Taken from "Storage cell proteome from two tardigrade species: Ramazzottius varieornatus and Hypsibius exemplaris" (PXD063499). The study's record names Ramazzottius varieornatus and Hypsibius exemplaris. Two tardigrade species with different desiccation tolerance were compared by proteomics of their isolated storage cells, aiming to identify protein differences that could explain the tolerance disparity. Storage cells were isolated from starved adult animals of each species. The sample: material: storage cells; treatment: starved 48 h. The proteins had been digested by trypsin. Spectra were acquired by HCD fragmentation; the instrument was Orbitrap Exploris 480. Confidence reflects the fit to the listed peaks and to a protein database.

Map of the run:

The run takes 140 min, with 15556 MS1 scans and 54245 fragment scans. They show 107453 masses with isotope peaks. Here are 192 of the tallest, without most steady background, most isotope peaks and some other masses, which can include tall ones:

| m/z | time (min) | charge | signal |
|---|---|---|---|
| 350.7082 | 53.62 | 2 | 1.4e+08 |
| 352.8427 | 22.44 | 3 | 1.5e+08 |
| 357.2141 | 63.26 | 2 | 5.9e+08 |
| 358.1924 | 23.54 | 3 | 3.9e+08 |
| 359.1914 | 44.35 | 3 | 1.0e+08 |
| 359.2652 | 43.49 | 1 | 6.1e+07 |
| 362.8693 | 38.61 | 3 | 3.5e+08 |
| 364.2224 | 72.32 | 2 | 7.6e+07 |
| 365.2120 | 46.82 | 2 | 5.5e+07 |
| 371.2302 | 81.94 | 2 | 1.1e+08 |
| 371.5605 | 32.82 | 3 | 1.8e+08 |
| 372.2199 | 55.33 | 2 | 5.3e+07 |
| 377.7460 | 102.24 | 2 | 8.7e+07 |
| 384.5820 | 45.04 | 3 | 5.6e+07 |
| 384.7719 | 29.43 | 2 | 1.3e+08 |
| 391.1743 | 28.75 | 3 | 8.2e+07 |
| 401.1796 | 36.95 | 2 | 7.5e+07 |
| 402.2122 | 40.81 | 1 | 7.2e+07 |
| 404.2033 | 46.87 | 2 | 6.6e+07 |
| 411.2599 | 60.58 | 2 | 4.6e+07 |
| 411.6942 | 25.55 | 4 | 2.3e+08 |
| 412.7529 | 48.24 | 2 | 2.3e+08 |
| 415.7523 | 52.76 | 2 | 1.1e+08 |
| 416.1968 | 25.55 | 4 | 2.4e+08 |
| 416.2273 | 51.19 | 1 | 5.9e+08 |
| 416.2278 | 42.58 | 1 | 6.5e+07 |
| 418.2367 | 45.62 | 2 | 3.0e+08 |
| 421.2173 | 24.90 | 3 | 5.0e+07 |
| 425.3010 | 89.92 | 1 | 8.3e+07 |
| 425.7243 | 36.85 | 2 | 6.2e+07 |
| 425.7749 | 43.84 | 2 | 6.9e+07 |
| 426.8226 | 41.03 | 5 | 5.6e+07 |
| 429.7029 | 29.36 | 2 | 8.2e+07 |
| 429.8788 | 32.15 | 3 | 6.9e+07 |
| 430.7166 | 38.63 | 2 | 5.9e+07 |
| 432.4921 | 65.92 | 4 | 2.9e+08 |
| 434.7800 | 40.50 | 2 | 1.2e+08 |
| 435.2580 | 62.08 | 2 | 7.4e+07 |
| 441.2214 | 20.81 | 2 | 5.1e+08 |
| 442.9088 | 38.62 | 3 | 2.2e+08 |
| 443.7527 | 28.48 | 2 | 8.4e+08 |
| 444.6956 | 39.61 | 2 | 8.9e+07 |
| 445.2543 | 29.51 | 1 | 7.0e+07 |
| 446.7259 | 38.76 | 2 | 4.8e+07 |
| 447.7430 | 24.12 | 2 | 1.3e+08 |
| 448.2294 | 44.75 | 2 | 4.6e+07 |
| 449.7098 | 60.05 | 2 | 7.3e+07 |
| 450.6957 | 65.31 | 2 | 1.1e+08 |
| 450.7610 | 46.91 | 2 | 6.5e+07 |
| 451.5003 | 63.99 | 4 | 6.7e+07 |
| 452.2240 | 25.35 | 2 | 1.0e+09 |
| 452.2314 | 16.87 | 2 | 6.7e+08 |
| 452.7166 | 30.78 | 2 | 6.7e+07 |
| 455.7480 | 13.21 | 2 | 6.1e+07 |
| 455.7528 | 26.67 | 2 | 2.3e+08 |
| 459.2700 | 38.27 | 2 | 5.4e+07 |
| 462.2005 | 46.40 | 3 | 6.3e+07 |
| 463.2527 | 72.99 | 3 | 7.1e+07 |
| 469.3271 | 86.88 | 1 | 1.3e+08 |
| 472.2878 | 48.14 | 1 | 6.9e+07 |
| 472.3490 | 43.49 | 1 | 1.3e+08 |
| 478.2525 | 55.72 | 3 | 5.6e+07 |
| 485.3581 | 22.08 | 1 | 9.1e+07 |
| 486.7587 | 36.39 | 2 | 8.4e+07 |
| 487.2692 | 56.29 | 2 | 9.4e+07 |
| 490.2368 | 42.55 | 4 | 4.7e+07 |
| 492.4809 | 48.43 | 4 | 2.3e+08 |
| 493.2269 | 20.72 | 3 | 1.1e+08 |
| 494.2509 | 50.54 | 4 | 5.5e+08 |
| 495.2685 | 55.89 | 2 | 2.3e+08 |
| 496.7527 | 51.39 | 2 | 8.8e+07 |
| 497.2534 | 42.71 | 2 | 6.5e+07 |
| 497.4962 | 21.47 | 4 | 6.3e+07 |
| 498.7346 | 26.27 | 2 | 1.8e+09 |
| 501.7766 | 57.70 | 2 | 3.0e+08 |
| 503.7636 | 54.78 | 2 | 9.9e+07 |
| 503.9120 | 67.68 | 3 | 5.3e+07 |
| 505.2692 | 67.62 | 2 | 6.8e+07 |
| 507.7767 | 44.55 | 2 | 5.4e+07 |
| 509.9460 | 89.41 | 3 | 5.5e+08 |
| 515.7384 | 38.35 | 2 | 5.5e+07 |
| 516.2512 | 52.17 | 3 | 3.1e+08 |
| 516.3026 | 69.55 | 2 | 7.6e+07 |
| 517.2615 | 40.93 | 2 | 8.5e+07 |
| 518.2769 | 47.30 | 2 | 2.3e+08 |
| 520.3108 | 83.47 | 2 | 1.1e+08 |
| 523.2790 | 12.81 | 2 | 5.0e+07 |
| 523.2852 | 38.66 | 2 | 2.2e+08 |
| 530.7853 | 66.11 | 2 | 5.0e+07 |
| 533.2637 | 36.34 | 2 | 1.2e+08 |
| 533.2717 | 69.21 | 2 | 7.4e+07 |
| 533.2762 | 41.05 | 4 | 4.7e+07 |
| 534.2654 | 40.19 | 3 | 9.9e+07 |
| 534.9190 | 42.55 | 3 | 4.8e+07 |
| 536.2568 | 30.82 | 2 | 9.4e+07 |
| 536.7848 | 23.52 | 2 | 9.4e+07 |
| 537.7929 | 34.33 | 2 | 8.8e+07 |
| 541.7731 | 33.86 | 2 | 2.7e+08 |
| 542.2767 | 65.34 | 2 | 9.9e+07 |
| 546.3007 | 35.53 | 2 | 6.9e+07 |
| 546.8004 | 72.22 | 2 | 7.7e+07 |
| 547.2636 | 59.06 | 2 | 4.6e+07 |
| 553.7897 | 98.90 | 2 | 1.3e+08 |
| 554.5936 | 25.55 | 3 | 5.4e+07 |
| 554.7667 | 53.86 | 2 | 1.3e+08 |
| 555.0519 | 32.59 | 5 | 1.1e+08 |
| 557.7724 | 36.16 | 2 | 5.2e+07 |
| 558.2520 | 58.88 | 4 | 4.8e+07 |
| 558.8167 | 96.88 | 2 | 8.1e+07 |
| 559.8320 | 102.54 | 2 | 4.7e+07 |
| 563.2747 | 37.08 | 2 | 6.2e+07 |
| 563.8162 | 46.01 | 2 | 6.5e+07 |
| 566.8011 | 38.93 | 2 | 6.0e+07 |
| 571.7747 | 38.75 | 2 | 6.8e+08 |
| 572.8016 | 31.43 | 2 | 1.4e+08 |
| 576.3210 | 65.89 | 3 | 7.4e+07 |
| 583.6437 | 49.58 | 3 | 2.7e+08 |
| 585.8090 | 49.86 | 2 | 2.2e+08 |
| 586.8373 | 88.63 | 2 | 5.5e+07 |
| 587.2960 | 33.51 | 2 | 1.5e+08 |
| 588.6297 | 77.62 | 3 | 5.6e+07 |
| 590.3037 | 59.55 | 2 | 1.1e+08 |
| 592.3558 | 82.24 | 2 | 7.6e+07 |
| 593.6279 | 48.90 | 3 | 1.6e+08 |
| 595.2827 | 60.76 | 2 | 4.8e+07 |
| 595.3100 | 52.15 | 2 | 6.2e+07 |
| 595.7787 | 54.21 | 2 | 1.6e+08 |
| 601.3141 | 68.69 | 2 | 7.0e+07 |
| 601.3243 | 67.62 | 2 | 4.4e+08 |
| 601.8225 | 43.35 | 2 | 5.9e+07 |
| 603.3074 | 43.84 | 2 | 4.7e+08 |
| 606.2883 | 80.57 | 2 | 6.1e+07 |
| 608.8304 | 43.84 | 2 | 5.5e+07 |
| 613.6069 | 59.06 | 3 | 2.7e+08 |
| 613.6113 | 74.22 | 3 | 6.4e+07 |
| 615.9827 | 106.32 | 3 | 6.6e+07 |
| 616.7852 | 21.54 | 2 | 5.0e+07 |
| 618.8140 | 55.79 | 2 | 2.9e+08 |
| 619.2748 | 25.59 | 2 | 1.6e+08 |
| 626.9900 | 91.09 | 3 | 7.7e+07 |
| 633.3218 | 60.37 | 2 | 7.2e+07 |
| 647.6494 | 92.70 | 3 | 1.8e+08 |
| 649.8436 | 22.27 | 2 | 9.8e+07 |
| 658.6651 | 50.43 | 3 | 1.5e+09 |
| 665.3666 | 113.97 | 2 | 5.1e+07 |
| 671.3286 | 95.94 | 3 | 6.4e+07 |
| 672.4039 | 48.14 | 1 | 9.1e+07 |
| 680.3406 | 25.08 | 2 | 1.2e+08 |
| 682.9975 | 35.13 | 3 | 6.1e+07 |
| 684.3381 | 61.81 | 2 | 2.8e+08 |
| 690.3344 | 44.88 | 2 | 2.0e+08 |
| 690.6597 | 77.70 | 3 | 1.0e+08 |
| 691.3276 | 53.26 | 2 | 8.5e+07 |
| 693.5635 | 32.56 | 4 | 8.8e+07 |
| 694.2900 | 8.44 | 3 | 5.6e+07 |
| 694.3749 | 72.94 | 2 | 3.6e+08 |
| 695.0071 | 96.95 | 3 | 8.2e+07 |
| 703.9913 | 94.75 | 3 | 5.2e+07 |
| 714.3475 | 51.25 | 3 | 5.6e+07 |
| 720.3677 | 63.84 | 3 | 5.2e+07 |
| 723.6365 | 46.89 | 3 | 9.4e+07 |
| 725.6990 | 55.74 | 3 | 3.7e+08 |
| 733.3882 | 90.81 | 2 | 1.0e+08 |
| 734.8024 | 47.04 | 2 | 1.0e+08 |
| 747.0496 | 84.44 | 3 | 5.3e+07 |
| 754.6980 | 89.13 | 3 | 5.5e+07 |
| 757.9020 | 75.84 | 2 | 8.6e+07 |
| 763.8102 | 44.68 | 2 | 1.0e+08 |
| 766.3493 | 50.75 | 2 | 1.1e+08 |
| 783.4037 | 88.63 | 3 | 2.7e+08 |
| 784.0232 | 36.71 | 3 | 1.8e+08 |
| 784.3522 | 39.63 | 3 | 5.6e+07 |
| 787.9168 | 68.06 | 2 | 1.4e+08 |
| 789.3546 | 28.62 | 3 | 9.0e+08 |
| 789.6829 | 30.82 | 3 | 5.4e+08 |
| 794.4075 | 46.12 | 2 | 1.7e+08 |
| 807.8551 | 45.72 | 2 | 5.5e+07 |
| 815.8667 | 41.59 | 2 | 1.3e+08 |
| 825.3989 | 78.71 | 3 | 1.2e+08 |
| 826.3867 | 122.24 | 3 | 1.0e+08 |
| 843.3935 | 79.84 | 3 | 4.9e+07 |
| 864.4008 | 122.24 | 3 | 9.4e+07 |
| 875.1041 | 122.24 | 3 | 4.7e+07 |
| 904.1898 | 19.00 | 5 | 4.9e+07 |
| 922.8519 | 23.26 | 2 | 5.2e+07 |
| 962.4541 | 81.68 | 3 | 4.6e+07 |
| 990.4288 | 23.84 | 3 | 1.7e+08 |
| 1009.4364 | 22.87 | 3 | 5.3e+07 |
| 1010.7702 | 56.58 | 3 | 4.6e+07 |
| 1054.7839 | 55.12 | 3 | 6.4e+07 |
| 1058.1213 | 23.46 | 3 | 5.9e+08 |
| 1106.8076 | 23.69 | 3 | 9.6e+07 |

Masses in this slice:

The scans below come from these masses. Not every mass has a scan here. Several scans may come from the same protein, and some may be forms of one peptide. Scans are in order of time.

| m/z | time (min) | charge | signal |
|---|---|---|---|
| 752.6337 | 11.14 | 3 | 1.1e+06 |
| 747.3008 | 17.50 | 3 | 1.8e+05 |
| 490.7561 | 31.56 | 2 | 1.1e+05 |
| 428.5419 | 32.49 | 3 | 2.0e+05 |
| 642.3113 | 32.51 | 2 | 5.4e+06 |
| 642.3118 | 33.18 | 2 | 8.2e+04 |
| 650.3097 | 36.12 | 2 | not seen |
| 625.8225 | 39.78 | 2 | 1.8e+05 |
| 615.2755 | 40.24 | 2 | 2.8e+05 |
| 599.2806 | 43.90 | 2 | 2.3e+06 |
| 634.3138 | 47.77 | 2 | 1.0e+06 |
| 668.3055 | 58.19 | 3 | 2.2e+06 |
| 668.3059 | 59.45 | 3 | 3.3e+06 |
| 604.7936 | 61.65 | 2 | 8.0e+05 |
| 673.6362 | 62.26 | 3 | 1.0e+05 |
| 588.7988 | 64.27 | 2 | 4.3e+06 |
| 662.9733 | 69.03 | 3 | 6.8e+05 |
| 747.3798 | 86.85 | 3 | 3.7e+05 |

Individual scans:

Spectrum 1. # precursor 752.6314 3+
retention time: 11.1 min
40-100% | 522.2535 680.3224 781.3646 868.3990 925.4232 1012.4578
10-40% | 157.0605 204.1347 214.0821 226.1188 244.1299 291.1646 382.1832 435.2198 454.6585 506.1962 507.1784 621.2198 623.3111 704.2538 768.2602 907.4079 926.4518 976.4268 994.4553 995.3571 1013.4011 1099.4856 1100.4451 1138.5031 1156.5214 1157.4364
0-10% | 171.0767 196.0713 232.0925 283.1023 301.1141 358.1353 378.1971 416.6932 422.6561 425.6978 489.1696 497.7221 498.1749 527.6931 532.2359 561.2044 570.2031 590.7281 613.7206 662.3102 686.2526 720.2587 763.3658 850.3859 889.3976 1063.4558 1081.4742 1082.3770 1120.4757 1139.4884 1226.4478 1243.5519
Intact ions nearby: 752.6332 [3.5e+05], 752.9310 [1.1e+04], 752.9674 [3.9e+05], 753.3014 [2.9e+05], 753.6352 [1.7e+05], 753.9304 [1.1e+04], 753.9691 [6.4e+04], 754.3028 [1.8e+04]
Fragment annotation: 204.13 = y2 | 291.16 = y3 | 378.20 = y4 | 435.22 = y5 | 522.25 = y6 | 623.31 = y7 | 680.32 = y8 | 781.36 = y9 | 868.40 = y10 | 925.42 = y11 | 1012.46 = y12 | 1099.49 = y13 | 1156.52 = y14 | 1243.55 = y15 | 244.13 = b2 | 506.20 = b4 | 621.22 = b5 | 768.26 = b6 | 507.18 = b9 2+ | 662.31 = y8-H2O | 763.37 = y9-H2O | 382.18 = y9-H2O 2+ | 850.39 = y10-H2O | 425.70 = y10-H2O 2+ | 907.41 = y11-H2O | 994.46 = y12-H2O | 497.72 = y12-H2O 2+ | 1081.47 = y13-H2O | 1138.50 = y14-H2O | 1139.49 = y14-NH3 | 226.12 = b2-H2O | 489.17 = b4-NH3 | 704.25 = b6-CH4SO | 454.66 = b8-H2O 2+ | 995.36 = b9-H2O | 498.17 = b9-H2O 2+ | 1082.38 = b10-H2O | 570.20 = b11-H2O 2+ | 1226.45 = b12-H2O | 613.72 = b12-H2O 2+ | 214.08 = internal-GSS-H2O | 232.09 = internal-GSS
Possible identities:
1. DKM(+15.99)DDM(+15.99)TGSSGSSGSTGTSGSSGK: high, 99%

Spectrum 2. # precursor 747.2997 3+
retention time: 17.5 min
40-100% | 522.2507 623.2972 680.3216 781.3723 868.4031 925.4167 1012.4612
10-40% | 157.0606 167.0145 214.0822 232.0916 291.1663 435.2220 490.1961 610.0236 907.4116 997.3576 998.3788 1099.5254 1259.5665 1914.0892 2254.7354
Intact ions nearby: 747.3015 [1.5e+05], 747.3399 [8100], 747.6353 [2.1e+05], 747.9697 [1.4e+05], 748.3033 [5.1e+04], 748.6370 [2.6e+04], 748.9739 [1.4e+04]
Relative to scan 1, this peptide measures about 16.00 Da lighter. Shared peaks include that scan's y5, y6, y7, y8, y9, y10, y11 and y12. Moved by the same mass: scan 1's b4 to 490.20.
Fragment annotation: 291.17 = y3 | 435.22 = y5 | 522.25 = y6 | 623.30 = y7 | 680.32 = y8 | 781.37 = y9 | 868.40 = y10 | 925.42 = y11 | 1012.46 = y12 | 490.20 = b4 | 997.36 = b9 | 907.41 = y11-H2O | 214.08 = internal-GSS-H2O | 232.09 = internal-GSS
Possible identities:
1. DKMDDM(+15.99)TGSSGSSGSTGTSGSSGK: medium, 80%
2. DKM(+15.99)DDMTGSSGSSGSTGTSGSSGK: very low, 10%
The peaks do not settle the modification site.

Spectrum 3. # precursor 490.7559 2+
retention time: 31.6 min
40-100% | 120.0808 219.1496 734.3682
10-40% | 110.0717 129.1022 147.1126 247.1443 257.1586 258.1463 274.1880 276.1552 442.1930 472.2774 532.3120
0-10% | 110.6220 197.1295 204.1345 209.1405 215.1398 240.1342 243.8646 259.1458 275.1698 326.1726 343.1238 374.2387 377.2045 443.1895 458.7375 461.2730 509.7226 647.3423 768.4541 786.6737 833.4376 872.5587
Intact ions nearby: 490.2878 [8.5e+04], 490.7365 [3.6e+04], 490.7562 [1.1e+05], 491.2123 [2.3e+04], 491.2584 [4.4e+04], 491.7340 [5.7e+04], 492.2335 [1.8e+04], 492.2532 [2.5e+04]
Fragment annotation: 147.11 = y1 | 275.17 = y2 | 374.24 = y3 | 461.27 = y4 | 532.31 = y5 | 647.34 = y6 | 734.37 = y7 | 833.44 = y8 | 247.14 = b2 | 129.10 = y1-H2O | 257.16 = y2-H2O | 258.15 = y2-NH3 | 219.15 = a2 | 120.08 = Imm-F
Possible identities:
1. FVSDASVQK: high, 99%

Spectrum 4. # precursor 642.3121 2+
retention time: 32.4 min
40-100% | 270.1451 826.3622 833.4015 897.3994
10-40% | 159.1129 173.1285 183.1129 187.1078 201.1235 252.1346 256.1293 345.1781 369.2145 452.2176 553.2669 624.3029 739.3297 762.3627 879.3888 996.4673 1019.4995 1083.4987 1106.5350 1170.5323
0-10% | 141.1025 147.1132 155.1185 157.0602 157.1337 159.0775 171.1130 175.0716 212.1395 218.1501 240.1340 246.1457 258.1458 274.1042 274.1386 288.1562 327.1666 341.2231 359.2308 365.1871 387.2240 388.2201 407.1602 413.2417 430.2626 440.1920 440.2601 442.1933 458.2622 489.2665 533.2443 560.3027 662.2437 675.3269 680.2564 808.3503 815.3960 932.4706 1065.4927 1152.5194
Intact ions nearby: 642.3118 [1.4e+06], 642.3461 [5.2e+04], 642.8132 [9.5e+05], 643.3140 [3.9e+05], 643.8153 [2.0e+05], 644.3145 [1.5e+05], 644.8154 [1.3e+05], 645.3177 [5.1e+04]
Fragment annotation: 147.11 = y1 | 218.15 = y2 | 365.19 = y3 | 452.22 = y4 | 553.27 = y5 | 624.30 = y6 | 739.33 = y7 | 826.36 = y8 | 897.40 = y9 | 996.47 = y10 | 1083.50 = y11 | 1170.53 = y12 | 201.12 = b2 | 288.16 = b3 | 387.22 = b4 | 458.26 = b5 | 388.22 = y4-CH4SO | 489.27 = y5-CH4SO | 560.30 = y6-CH4SO | 675.33 = y7-CH4SO | 762.36 = y8-CH4SO | 808.35 = y8-H2O | 833.40 = y9-CH4SO | 879.39 = y9-H2O | 932.47 = y10-CH4SO | 1019.50 = y11-CH4SO | 1065.49 = y11-H2O | 533.24 = y11-H2O 2+ | 1106.54 = y12-CH4SO | 1152.52 = y12-H2O | 183.11 = b2-H2O | 270.15 = b3-H2O | 369.21 = b4-H2O | 173.13 = a2 | 359.23 = a4 | 157.06 = internal-SS-H2O | 159.08 = internal-AS | 159.11 = internal-SV-CO | 171.11 = internal-VA | 175.07 = internal-SS | 187.11 = internal-SV | 240.13 = internal-SVA-H2O | 256.13 = internal-SSV-H2O | 258.15 = internal-SVA | 274.10 = internal-ASD | 274.14 = internal-SSV | 345.18 = internal-SSVA | 407.16 = internal-ATSM(+15.99)
Possible identities:
1. ISSVASDATSM(+15.99)AK: high, 99%

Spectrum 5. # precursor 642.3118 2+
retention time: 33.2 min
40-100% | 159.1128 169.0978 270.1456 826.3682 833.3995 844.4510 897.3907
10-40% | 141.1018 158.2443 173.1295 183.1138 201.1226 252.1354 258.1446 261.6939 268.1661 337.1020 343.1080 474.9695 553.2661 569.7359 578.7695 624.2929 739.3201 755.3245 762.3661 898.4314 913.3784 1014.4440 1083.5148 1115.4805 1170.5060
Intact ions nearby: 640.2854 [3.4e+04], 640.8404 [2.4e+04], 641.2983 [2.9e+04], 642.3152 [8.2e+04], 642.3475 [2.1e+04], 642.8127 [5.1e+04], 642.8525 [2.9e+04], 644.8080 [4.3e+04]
The same precursor as scan 4. Shared peaks include that scan's b2, y5, y6, y7, y8, y9 and y11.
Fragment annotation: 553.27 = y5 | 624.29 = y6 | 739.32 = y7 | 826.37 = y8 | 897.39 = y9 | 1083.51 = y11 | 201.12 = b2 | 833.40 = y9-CH4SO | 183.11 = b2-H2O | 270.15 = b3-H2O | 173.13 = a2 | 258.14 = internal-SVA
Possible identities:
1. ISSVASDATSM(+15.99)AK: high, 99%

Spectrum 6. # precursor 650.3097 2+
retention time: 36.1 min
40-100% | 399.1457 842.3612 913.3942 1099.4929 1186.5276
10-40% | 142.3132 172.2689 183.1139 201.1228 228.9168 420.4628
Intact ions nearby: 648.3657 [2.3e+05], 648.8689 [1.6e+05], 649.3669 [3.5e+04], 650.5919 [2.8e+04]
Fragment annotation: 842.36 = y8 | 913.39 = y9 | 1099.49 = y11 | 1186.53 = y12 | 201.12 = b2 | 183.11 = b2-H2O
Possible identities:
1. ISSVASDATSM(+31.99)AK: very low, 35%

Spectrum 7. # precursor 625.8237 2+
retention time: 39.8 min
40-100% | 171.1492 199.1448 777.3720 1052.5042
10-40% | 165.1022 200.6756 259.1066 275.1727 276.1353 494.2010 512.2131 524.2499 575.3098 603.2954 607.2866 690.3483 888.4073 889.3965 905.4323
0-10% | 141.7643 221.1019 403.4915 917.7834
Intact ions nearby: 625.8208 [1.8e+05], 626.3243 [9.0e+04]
Fragment annotation: 275.17 = y2 | 575.31 = y5 | 690.35 = y6 | 777.37 = y7 | 905.43 = y8 | 1052.50 = y9 | 199.14 = b2 | 888.41 = y8-NH3 | 171.15 = a2 | 276.14 = internal-FQ
Possible identities:
1. VVFQSDNSVQK: high, 99%

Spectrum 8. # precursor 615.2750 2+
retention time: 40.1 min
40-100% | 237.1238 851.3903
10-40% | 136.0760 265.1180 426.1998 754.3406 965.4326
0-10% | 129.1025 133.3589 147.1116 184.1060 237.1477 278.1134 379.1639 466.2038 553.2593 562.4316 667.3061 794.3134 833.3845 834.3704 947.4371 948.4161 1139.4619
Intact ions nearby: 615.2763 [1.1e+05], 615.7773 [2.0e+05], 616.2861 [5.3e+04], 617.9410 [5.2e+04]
Fragment annotation: 147.11 = y1 | 553.26 = y4 | 667.31 = y5 | 754.34 = y6 | 851.39 = y7 | 426.20 = y7 2+ | 965.43 = y8 | 265.12 = b2 | 379.16 = b3 | 129.10 = y1-H2O | 833.38 = y7-H2O | 834.37 = y7-NH3 | 947.44 = y8-H2O | 948.42 = y8-NH3 | 237.12 = a2 | 278.11 = internal-YN | 136.08 = Imm-Y
Possible identities:
1. TYNPSNSTW(+31.99)K: fairly high, 85%

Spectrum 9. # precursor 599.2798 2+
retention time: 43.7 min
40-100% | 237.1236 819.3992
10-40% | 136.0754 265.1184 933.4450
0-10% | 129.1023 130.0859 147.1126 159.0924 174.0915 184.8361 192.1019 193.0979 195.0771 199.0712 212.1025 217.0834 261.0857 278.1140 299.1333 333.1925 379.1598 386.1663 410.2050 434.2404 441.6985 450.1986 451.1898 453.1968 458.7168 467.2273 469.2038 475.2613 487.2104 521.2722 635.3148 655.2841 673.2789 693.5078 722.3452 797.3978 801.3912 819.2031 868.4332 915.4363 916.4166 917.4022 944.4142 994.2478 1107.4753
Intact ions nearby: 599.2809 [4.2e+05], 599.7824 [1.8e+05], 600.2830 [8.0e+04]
Against scan 8, this peptide measures about 31.99 Da lighter. The peaks in common include that scan's b2, b3 and y1. Shifted by that mass, divided by the ion's charge: that scan's y4 to 521.27, y5 to 635.31, y6 to 722.35, y7 to 819.40, y7 2+ to 410.21.
Fragment annotation: 147.11 = y1 | 333.19 = y2 | 434.24 = y3 | 521.27 = y4 | 635.31 = y5 | 722.35 = y6 | 819.40 = y7 | 410.21 = y7 2+ | 933.45 = y8 | 467.23 = y8 2+ | 265.12 = b2 | 379.16 = b3 | 129.10 = y1-H2O | 130.09 = y1-NH3 | 801.39 = y7-H2O | 915.44 = y8-H2O | 916.42 = y8-NH3 | 458.72 = y8-NH3 2+ | 237.12 = a2 | 212.10 = internal-NP | 278.11 = internal-YN | 299.13 = internal-NPS | 386.17 = internal-PSNS | 136.08 = Imm-Y | 159.09 = Imm-W
Possible identities:
1. TYNPSNSTWK: high, 99%

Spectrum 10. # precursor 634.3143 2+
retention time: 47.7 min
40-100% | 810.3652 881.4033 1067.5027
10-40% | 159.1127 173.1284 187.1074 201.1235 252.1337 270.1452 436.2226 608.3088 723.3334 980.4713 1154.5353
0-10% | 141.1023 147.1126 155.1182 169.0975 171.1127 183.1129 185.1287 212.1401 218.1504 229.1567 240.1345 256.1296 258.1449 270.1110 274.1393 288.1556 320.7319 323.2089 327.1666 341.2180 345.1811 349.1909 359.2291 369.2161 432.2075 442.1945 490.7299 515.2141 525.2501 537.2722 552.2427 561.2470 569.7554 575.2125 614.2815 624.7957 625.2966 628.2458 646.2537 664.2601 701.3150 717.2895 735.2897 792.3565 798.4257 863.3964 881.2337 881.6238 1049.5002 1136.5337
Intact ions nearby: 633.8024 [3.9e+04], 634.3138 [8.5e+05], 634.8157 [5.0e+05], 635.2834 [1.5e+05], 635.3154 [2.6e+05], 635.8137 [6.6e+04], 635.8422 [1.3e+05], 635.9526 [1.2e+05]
Relative to scan 5, the neutral mass is about 15.99 Da lighter. Recurring here: that scan's b2. Moved by the same mass: scan 5's y5 to 537.27, y6 to 608.31, y7 to 723.33, y8 to 810.37, y9 to 881.40.
Fragment annotation: 147.11 = y1 | 218.15 = y2 | 349.19 = y3 | 436.22 = y4 | 537.27 = y5 | 608.31 = y6 | 723.33 = y7 | 810.37 = y8 | 881.40 = y9 | 980.47 = y10 | 1067.50 = y11 | 1154.54 = y12 | 201.12 = b2 | 288.16 = b3 | 792.36 = y8-H2O | 863.40 = y9-H2O | 1049.50 = y11-H2O | 525.25 = y11-H2O 2+ | 1136.53 = y12-H2O | 183.11 = b2-H2O | 270.15 = b3-H2O | 369.22 = b4-H2O | 173.13 = a2 | 159.11 = internal-SV-CO | 169.10 = internal-SV-H2O | 171.11 = internal-VA | 187.11 = internal-SV | 240.13 = internal-SVA-H2O | 256.13 = internal-SSV-H2O | 258.14 = internal-SVA | 274.14 = internal-SSV
Possible identities:
1. ISSVASDATSMAK: high, 99%

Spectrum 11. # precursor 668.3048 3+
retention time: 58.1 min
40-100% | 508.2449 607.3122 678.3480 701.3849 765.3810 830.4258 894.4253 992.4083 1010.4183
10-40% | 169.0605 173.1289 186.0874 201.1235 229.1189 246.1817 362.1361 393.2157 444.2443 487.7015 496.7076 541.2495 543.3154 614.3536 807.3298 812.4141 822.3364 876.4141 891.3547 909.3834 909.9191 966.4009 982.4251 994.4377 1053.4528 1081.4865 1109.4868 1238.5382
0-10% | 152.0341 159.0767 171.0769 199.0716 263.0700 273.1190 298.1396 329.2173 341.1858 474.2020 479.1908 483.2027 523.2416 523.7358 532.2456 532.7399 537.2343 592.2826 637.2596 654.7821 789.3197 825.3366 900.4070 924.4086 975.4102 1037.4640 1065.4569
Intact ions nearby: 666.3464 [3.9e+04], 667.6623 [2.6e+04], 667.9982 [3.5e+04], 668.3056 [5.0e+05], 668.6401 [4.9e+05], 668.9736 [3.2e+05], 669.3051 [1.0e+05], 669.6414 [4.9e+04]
Fragment annotation: 246.18 = y2 | 393.22 = y3 | 508.24 = y4 | 607.31 = y5 | 678.35 = y6 | 765.38 = y7 | 894.43 = y8 | 186.09 = b2 | 273.12 = b3 | 592.28 = b5 | 822.34 = b7 | 1010.42 = b9 | 1109.49 = b10 | 1238.54 = b11 | 329.22 = y3-CH4SO | 444.24 = y4-CH4SO | 543.32 = y5-CH4SO | 614.35 = y6-CH4SO | 701.38 = y7-CH4SO | 830.43 = y8-CH4SO | 876.41 = y8-H2O | 900.41 = y16-H2O 2+ | 169.06 = b2-NH3 | 891.35 = b8-H2O | 992.41 = b9-H2O | 496.71 = b9-H2O 2+ | 982.43 = a9 | 1081.49 = a10 | 159.08 = internal-SA | 173.13 = internal-TV-CO | 201.12 = internal-TV | 229.12 = internal-VE | 263.07 = internal-DM(+15.99) | 362.14 = internal-VDM(+15.99)
Possible identities:
1. GQSYRDDSTVESAVDM(+15.99)VK: high, 99%

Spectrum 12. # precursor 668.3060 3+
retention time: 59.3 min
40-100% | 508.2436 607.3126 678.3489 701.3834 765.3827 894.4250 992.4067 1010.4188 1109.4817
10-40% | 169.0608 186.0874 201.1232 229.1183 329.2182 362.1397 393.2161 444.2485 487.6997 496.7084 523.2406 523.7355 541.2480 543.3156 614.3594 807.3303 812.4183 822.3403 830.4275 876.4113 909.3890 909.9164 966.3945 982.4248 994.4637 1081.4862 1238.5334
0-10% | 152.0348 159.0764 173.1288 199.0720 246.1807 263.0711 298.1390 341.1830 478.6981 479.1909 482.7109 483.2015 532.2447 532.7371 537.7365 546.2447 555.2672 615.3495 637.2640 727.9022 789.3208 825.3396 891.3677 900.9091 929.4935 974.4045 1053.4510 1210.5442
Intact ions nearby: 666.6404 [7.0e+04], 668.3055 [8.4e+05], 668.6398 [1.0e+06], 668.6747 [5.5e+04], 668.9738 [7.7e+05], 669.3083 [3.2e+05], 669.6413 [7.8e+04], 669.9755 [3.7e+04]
Same precursor as scan 11. Shared peaks include scan 11's b11, y2, y3, y4, y5, y6, y7 and y8.
Fragment annotation: 246.18 = y2 | 393.22 = y3 | 508.24 = y4 | 607.31 = y5 | 678.35 = y6 | 765.38 = y7 | 894.43 = y8 | 186.09 = b2 | 822.34 = b7 | 1010.42 = b9 | 1109.48 = b10 | 1238.53 = b11 | 329.22 = y3-CH4SO | 444.25 = y4-CH4SO | 543.32 = y5-CH4SO | 701.38 = y7-CH4SO | 830.43 = y8-CH4SO | 876.41 = y8-H2O | 929.49 = y9-CH4SO | 900.91 = y16-NH3 2+ | 169.06 = b2-NH3 | 891.37 = b8-H2O | 992.41 = b9-H2O | 496.71 = b9-H2O 2+ | 546.24 = b10-H2O 2+ | 982.42 = a9 | 1081.49 = a10 | 159.08 = internal-SA | 173.13 = internal-TV-CO | 201.12 = internal-TV | 229.12 = internal-VE | 263.07 = internal-DM(+15.99) | 362.14 = internal-VDM(+15.99)
Possible identities:
1. GQSYRDDSTVESAVDM(+15.99)VK: high, 99%

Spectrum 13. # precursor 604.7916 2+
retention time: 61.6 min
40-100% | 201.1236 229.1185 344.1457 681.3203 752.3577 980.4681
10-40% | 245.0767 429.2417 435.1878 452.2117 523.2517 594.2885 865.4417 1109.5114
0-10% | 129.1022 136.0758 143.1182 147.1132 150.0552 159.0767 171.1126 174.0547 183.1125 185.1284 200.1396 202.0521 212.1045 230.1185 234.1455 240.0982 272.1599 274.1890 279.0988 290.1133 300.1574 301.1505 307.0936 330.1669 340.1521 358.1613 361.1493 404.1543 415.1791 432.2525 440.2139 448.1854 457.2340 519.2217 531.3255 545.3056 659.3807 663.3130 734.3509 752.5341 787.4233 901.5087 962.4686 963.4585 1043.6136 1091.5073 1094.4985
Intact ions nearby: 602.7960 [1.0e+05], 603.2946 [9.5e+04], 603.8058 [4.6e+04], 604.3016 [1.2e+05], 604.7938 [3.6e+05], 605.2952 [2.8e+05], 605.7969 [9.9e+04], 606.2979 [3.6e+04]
Fragment annotation: 147.11 = y1 | 234.15 = y2 | 452.21 = y3 | 523.25 = y4 | 594.29 = y5 | 681.32 = y6 | 752.36 = y7 | 865.44 = y8 | 980.47 = y9 | 1109.51 = y10 | 229.12 = b2 | 344.15 = b3 | 457.23 = b4 | 129.10 = y1-H2O | 435.19 = y3-NH3 | 663.31 = y6-H2O | 734.35 = y7-H2O | 1091.51 = y10-H2O | 201.12 = a2 | 159.08 = internal-AS | 185.13 = internal-IA | 245.08 = internal-ED | 272.16 = internal-IAS | 290.11 = internal-AW(+31.99) | 300.16 = internal-DIA | 301.15 = internal-ASAA | 340.15 = internal-EDI-H2O | 358.16 = internal-EDI | 361.15 = internal-AAW(+31.99) | 448.19 = internal-SAAW(+31.99)
Possible identities:
1. VEDIASAAW(+31.99)SK: fairly high, 90%

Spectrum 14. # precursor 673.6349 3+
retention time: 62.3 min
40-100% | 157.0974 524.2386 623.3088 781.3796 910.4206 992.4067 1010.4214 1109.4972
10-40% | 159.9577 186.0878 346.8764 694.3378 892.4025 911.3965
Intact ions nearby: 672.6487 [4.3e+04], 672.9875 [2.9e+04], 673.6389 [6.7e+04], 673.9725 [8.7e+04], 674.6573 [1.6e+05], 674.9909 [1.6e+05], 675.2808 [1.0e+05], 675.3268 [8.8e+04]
Fragment annotation: 524.24 = y4 | 623.31 = y5 | 781.38 = y7 | 910.42 = y8 | 186.09 = b2 | 1010.42 = b9 | 1109.50 = b10 | 892.40 = y8-H2O | 992.41 = b9-H2O
Possible identities:
1. GQSYRDDSTVESAVDM(+31.99)VK: low, 40%

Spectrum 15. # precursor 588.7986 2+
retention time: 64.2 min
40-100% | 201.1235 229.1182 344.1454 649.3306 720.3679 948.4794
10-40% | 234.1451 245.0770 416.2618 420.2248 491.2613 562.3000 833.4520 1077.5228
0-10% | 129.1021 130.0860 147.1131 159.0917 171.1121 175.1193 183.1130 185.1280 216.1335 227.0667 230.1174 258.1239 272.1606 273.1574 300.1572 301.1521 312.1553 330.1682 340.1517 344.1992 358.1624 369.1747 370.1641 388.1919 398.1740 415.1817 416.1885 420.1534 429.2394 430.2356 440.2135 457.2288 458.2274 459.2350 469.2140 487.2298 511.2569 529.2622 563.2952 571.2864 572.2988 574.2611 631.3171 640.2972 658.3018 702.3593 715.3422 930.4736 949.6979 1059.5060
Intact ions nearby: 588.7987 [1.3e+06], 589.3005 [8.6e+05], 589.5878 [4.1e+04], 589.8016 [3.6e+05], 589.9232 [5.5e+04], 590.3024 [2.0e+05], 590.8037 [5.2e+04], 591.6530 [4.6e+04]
Against scan 13, this peptide measures about 31.99 Da lighter. The peaks in common include scan 13's b2, b3, b4, y1 and y2. Shifted by that mass: that scan's y3 to 420.22, y4 to 491.26, y5 to 562.30, y6 to 649.33, y7 to 720.37.
Fragment annotation: 147.11 = y1 | 234.15 = y2 | 420.22 = y3 | 491.26 = y4 | 562.30 = y5 | 649.33 = y6 | 720.37 = y7 | 833.45 = y8 | 948.48 = y9 | 1077.52 = y10 | 229.12 = b2 | 344.15 = b3 | 457.23 = b4 | 129.10 = y1-H2O | 130.09 = y1-NH3 | 216.13 = y2-H2O | 631.32 = y6-H2O | 702.36 = y7-H2O | 930.47 = y9-H2O | 1059.51 = y10-H2O | 201.12 = a2 | 185.13 = internal-IA | 227.07 = internal-ED-H2O | 245.08 = internal-ED | 258.12 = internal-AW | 272.16 = internal-IAS | 300.16 = internal-DIA | 301.15 = internal-ASAA | 340.15 = internal-EDI-H2O | 358.16 = internal-EDI | 159.09 = Imm-W
Possible identities:
1. VEDIASAAWSK: high, 99%

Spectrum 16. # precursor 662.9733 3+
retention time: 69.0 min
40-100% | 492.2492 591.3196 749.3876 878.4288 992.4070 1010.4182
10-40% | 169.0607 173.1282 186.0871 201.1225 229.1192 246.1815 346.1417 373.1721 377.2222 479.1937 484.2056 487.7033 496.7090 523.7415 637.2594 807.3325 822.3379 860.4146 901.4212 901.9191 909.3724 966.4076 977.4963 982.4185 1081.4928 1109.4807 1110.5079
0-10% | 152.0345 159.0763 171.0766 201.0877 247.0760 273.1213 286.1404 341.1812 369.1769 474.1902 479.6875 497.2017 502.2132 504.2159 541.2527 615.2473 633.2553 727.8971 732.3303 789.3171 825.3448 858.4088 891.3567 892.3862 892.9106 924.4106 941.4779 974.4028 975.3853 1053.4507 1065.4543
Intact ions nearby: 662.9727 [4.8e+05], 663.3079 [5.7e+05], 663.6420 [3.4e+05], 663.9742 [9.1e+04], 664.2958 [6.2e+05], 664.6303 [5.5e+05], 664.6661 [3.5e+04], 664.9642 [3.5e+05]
Against scan 11, this peptide measures about 15.99 Da lighter. Recurring here: that scan's b2, b3, b7, b9, b10 and y2. Shifted by that mass: that scan's y3 to 377.22, y4 to 492.25, y5 to 591.32, y7 to 749.39, y8 to 878.43.
Fragment annotation: 246.18 = y2 | 377.22 = y3 | 492.25 = y4 | 591.32 = y5 | 749.39 = y7 | 878.43 = y8 | 977.50 = y9 | 901.42 = y16 2+ | 186.09 = b2 | 273.12 = b3 | 822.34 = b7 | 909.37 = b8 | 1010.42 = b9 | 1109.48 = b10 | 860.41 = y8-H2O | 892.91 = y16-NH3 2+ | 169.06 = b2-NH3 | 891.36 = b8-H2O | 992.41 = b9-H2O | 496.71 = b9-H2O 2+ | 497.20 = b9-NH3 2+ | 982.42 = a9 | 1081.49 = a10 | 159.08 = internal-SA | 173.13 = internal-TV-CO | 201.12 = internal-TV | 229.12 = internal-VE | 247.08 = internal-DM | 286.14 = internal-AVD | 346.14 = internal-VDM | 373.17 = internal-SAVD | 901.92 = y16 2+ iso1
Possible identities:
1. GQSYRDDSTVESAVDMVK: high, 99%

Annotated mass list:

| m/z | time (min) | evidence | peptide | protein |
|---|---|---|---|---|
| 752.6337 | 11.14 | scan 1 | DKM(+15.99)DDM(+15.99)TGSSGSSGSTGTSGSSGK | ATPM3 |
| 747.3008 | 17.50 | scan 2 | DKMDDM(+15.99)TGSSGSSGSTGTSGSSGK (site uncertain) | ATPM3 |
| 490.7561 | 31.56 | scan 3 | FVSDASVQK | Metalloendopeptidase (A0A1D1W5Y7) |
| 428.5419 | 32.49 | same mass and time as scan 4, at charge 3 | ISSVASDATSM(+15.99)AK | ATPM3 |
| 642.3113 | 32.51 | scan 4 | ISSVASDATSM(+15.99)AK | ATPM3 |
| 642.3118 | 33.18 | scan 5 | ISSVASDATSM(+15.99)AK | ATPM3 |
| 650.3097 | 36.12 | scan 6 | ISSVASDATSM(+31.99)AK (only a guess) | ATPM3, if the peptide is right |
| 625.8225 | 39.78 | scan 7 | VVFQSDNSVQK | Metalloendopeptidase (A0A1D1W5Y7) |
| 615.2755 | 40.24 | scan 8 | TYNPSNSTW(+31.99)K | ATPM3 |
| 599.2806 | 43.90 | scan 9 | TYNPSNSTWK | ATPM3 |
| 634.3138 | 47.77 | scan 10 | ISSVASDATSMAK | ATPM3 |
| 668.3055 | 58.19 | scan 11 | GQSYRDDSTVESAVDM(+15.99)VK | ATPM3 |
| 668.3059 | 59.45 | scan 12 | GQSYRDDSTVESAVDM(+15.99)VK | ATPM3 |
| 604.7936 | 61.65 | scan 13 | VEDIASAAW(+31.99)SK | ATPM3 |
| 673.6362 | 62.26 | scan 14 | GQSYRDDSTVESAVDM(+31.99)VK (only a guess) | ATPM3, if the peptide is right |
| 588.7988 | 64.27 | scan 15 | VEDIASAAWSK | ATPM3 |
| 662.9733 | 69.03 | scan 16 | GQSYRDDSTVESAVDMVK | ATPM3 |
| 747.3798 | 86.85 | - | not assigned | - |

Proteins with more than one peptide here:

- Scans 1, 2, 4, 5, 8, 9, 10, 11, 12, 13, 15 and 16: 5 peptides of Tardigrade-unique protein with predicted mitochondria targeting peptide 3 (ATPM3, A0A0E3VIU6). These scans cover residues 799-816 and 826-883 of its 896 residues. Scans 6 and 14 may belong here too.
- Scans 3 and 7: 2 peptides of Metalloendopeptidase (RvY_17967-1, A0A1D1W5Y7). These scans cover residues 579-587 and 736-746 of its 1070 residues.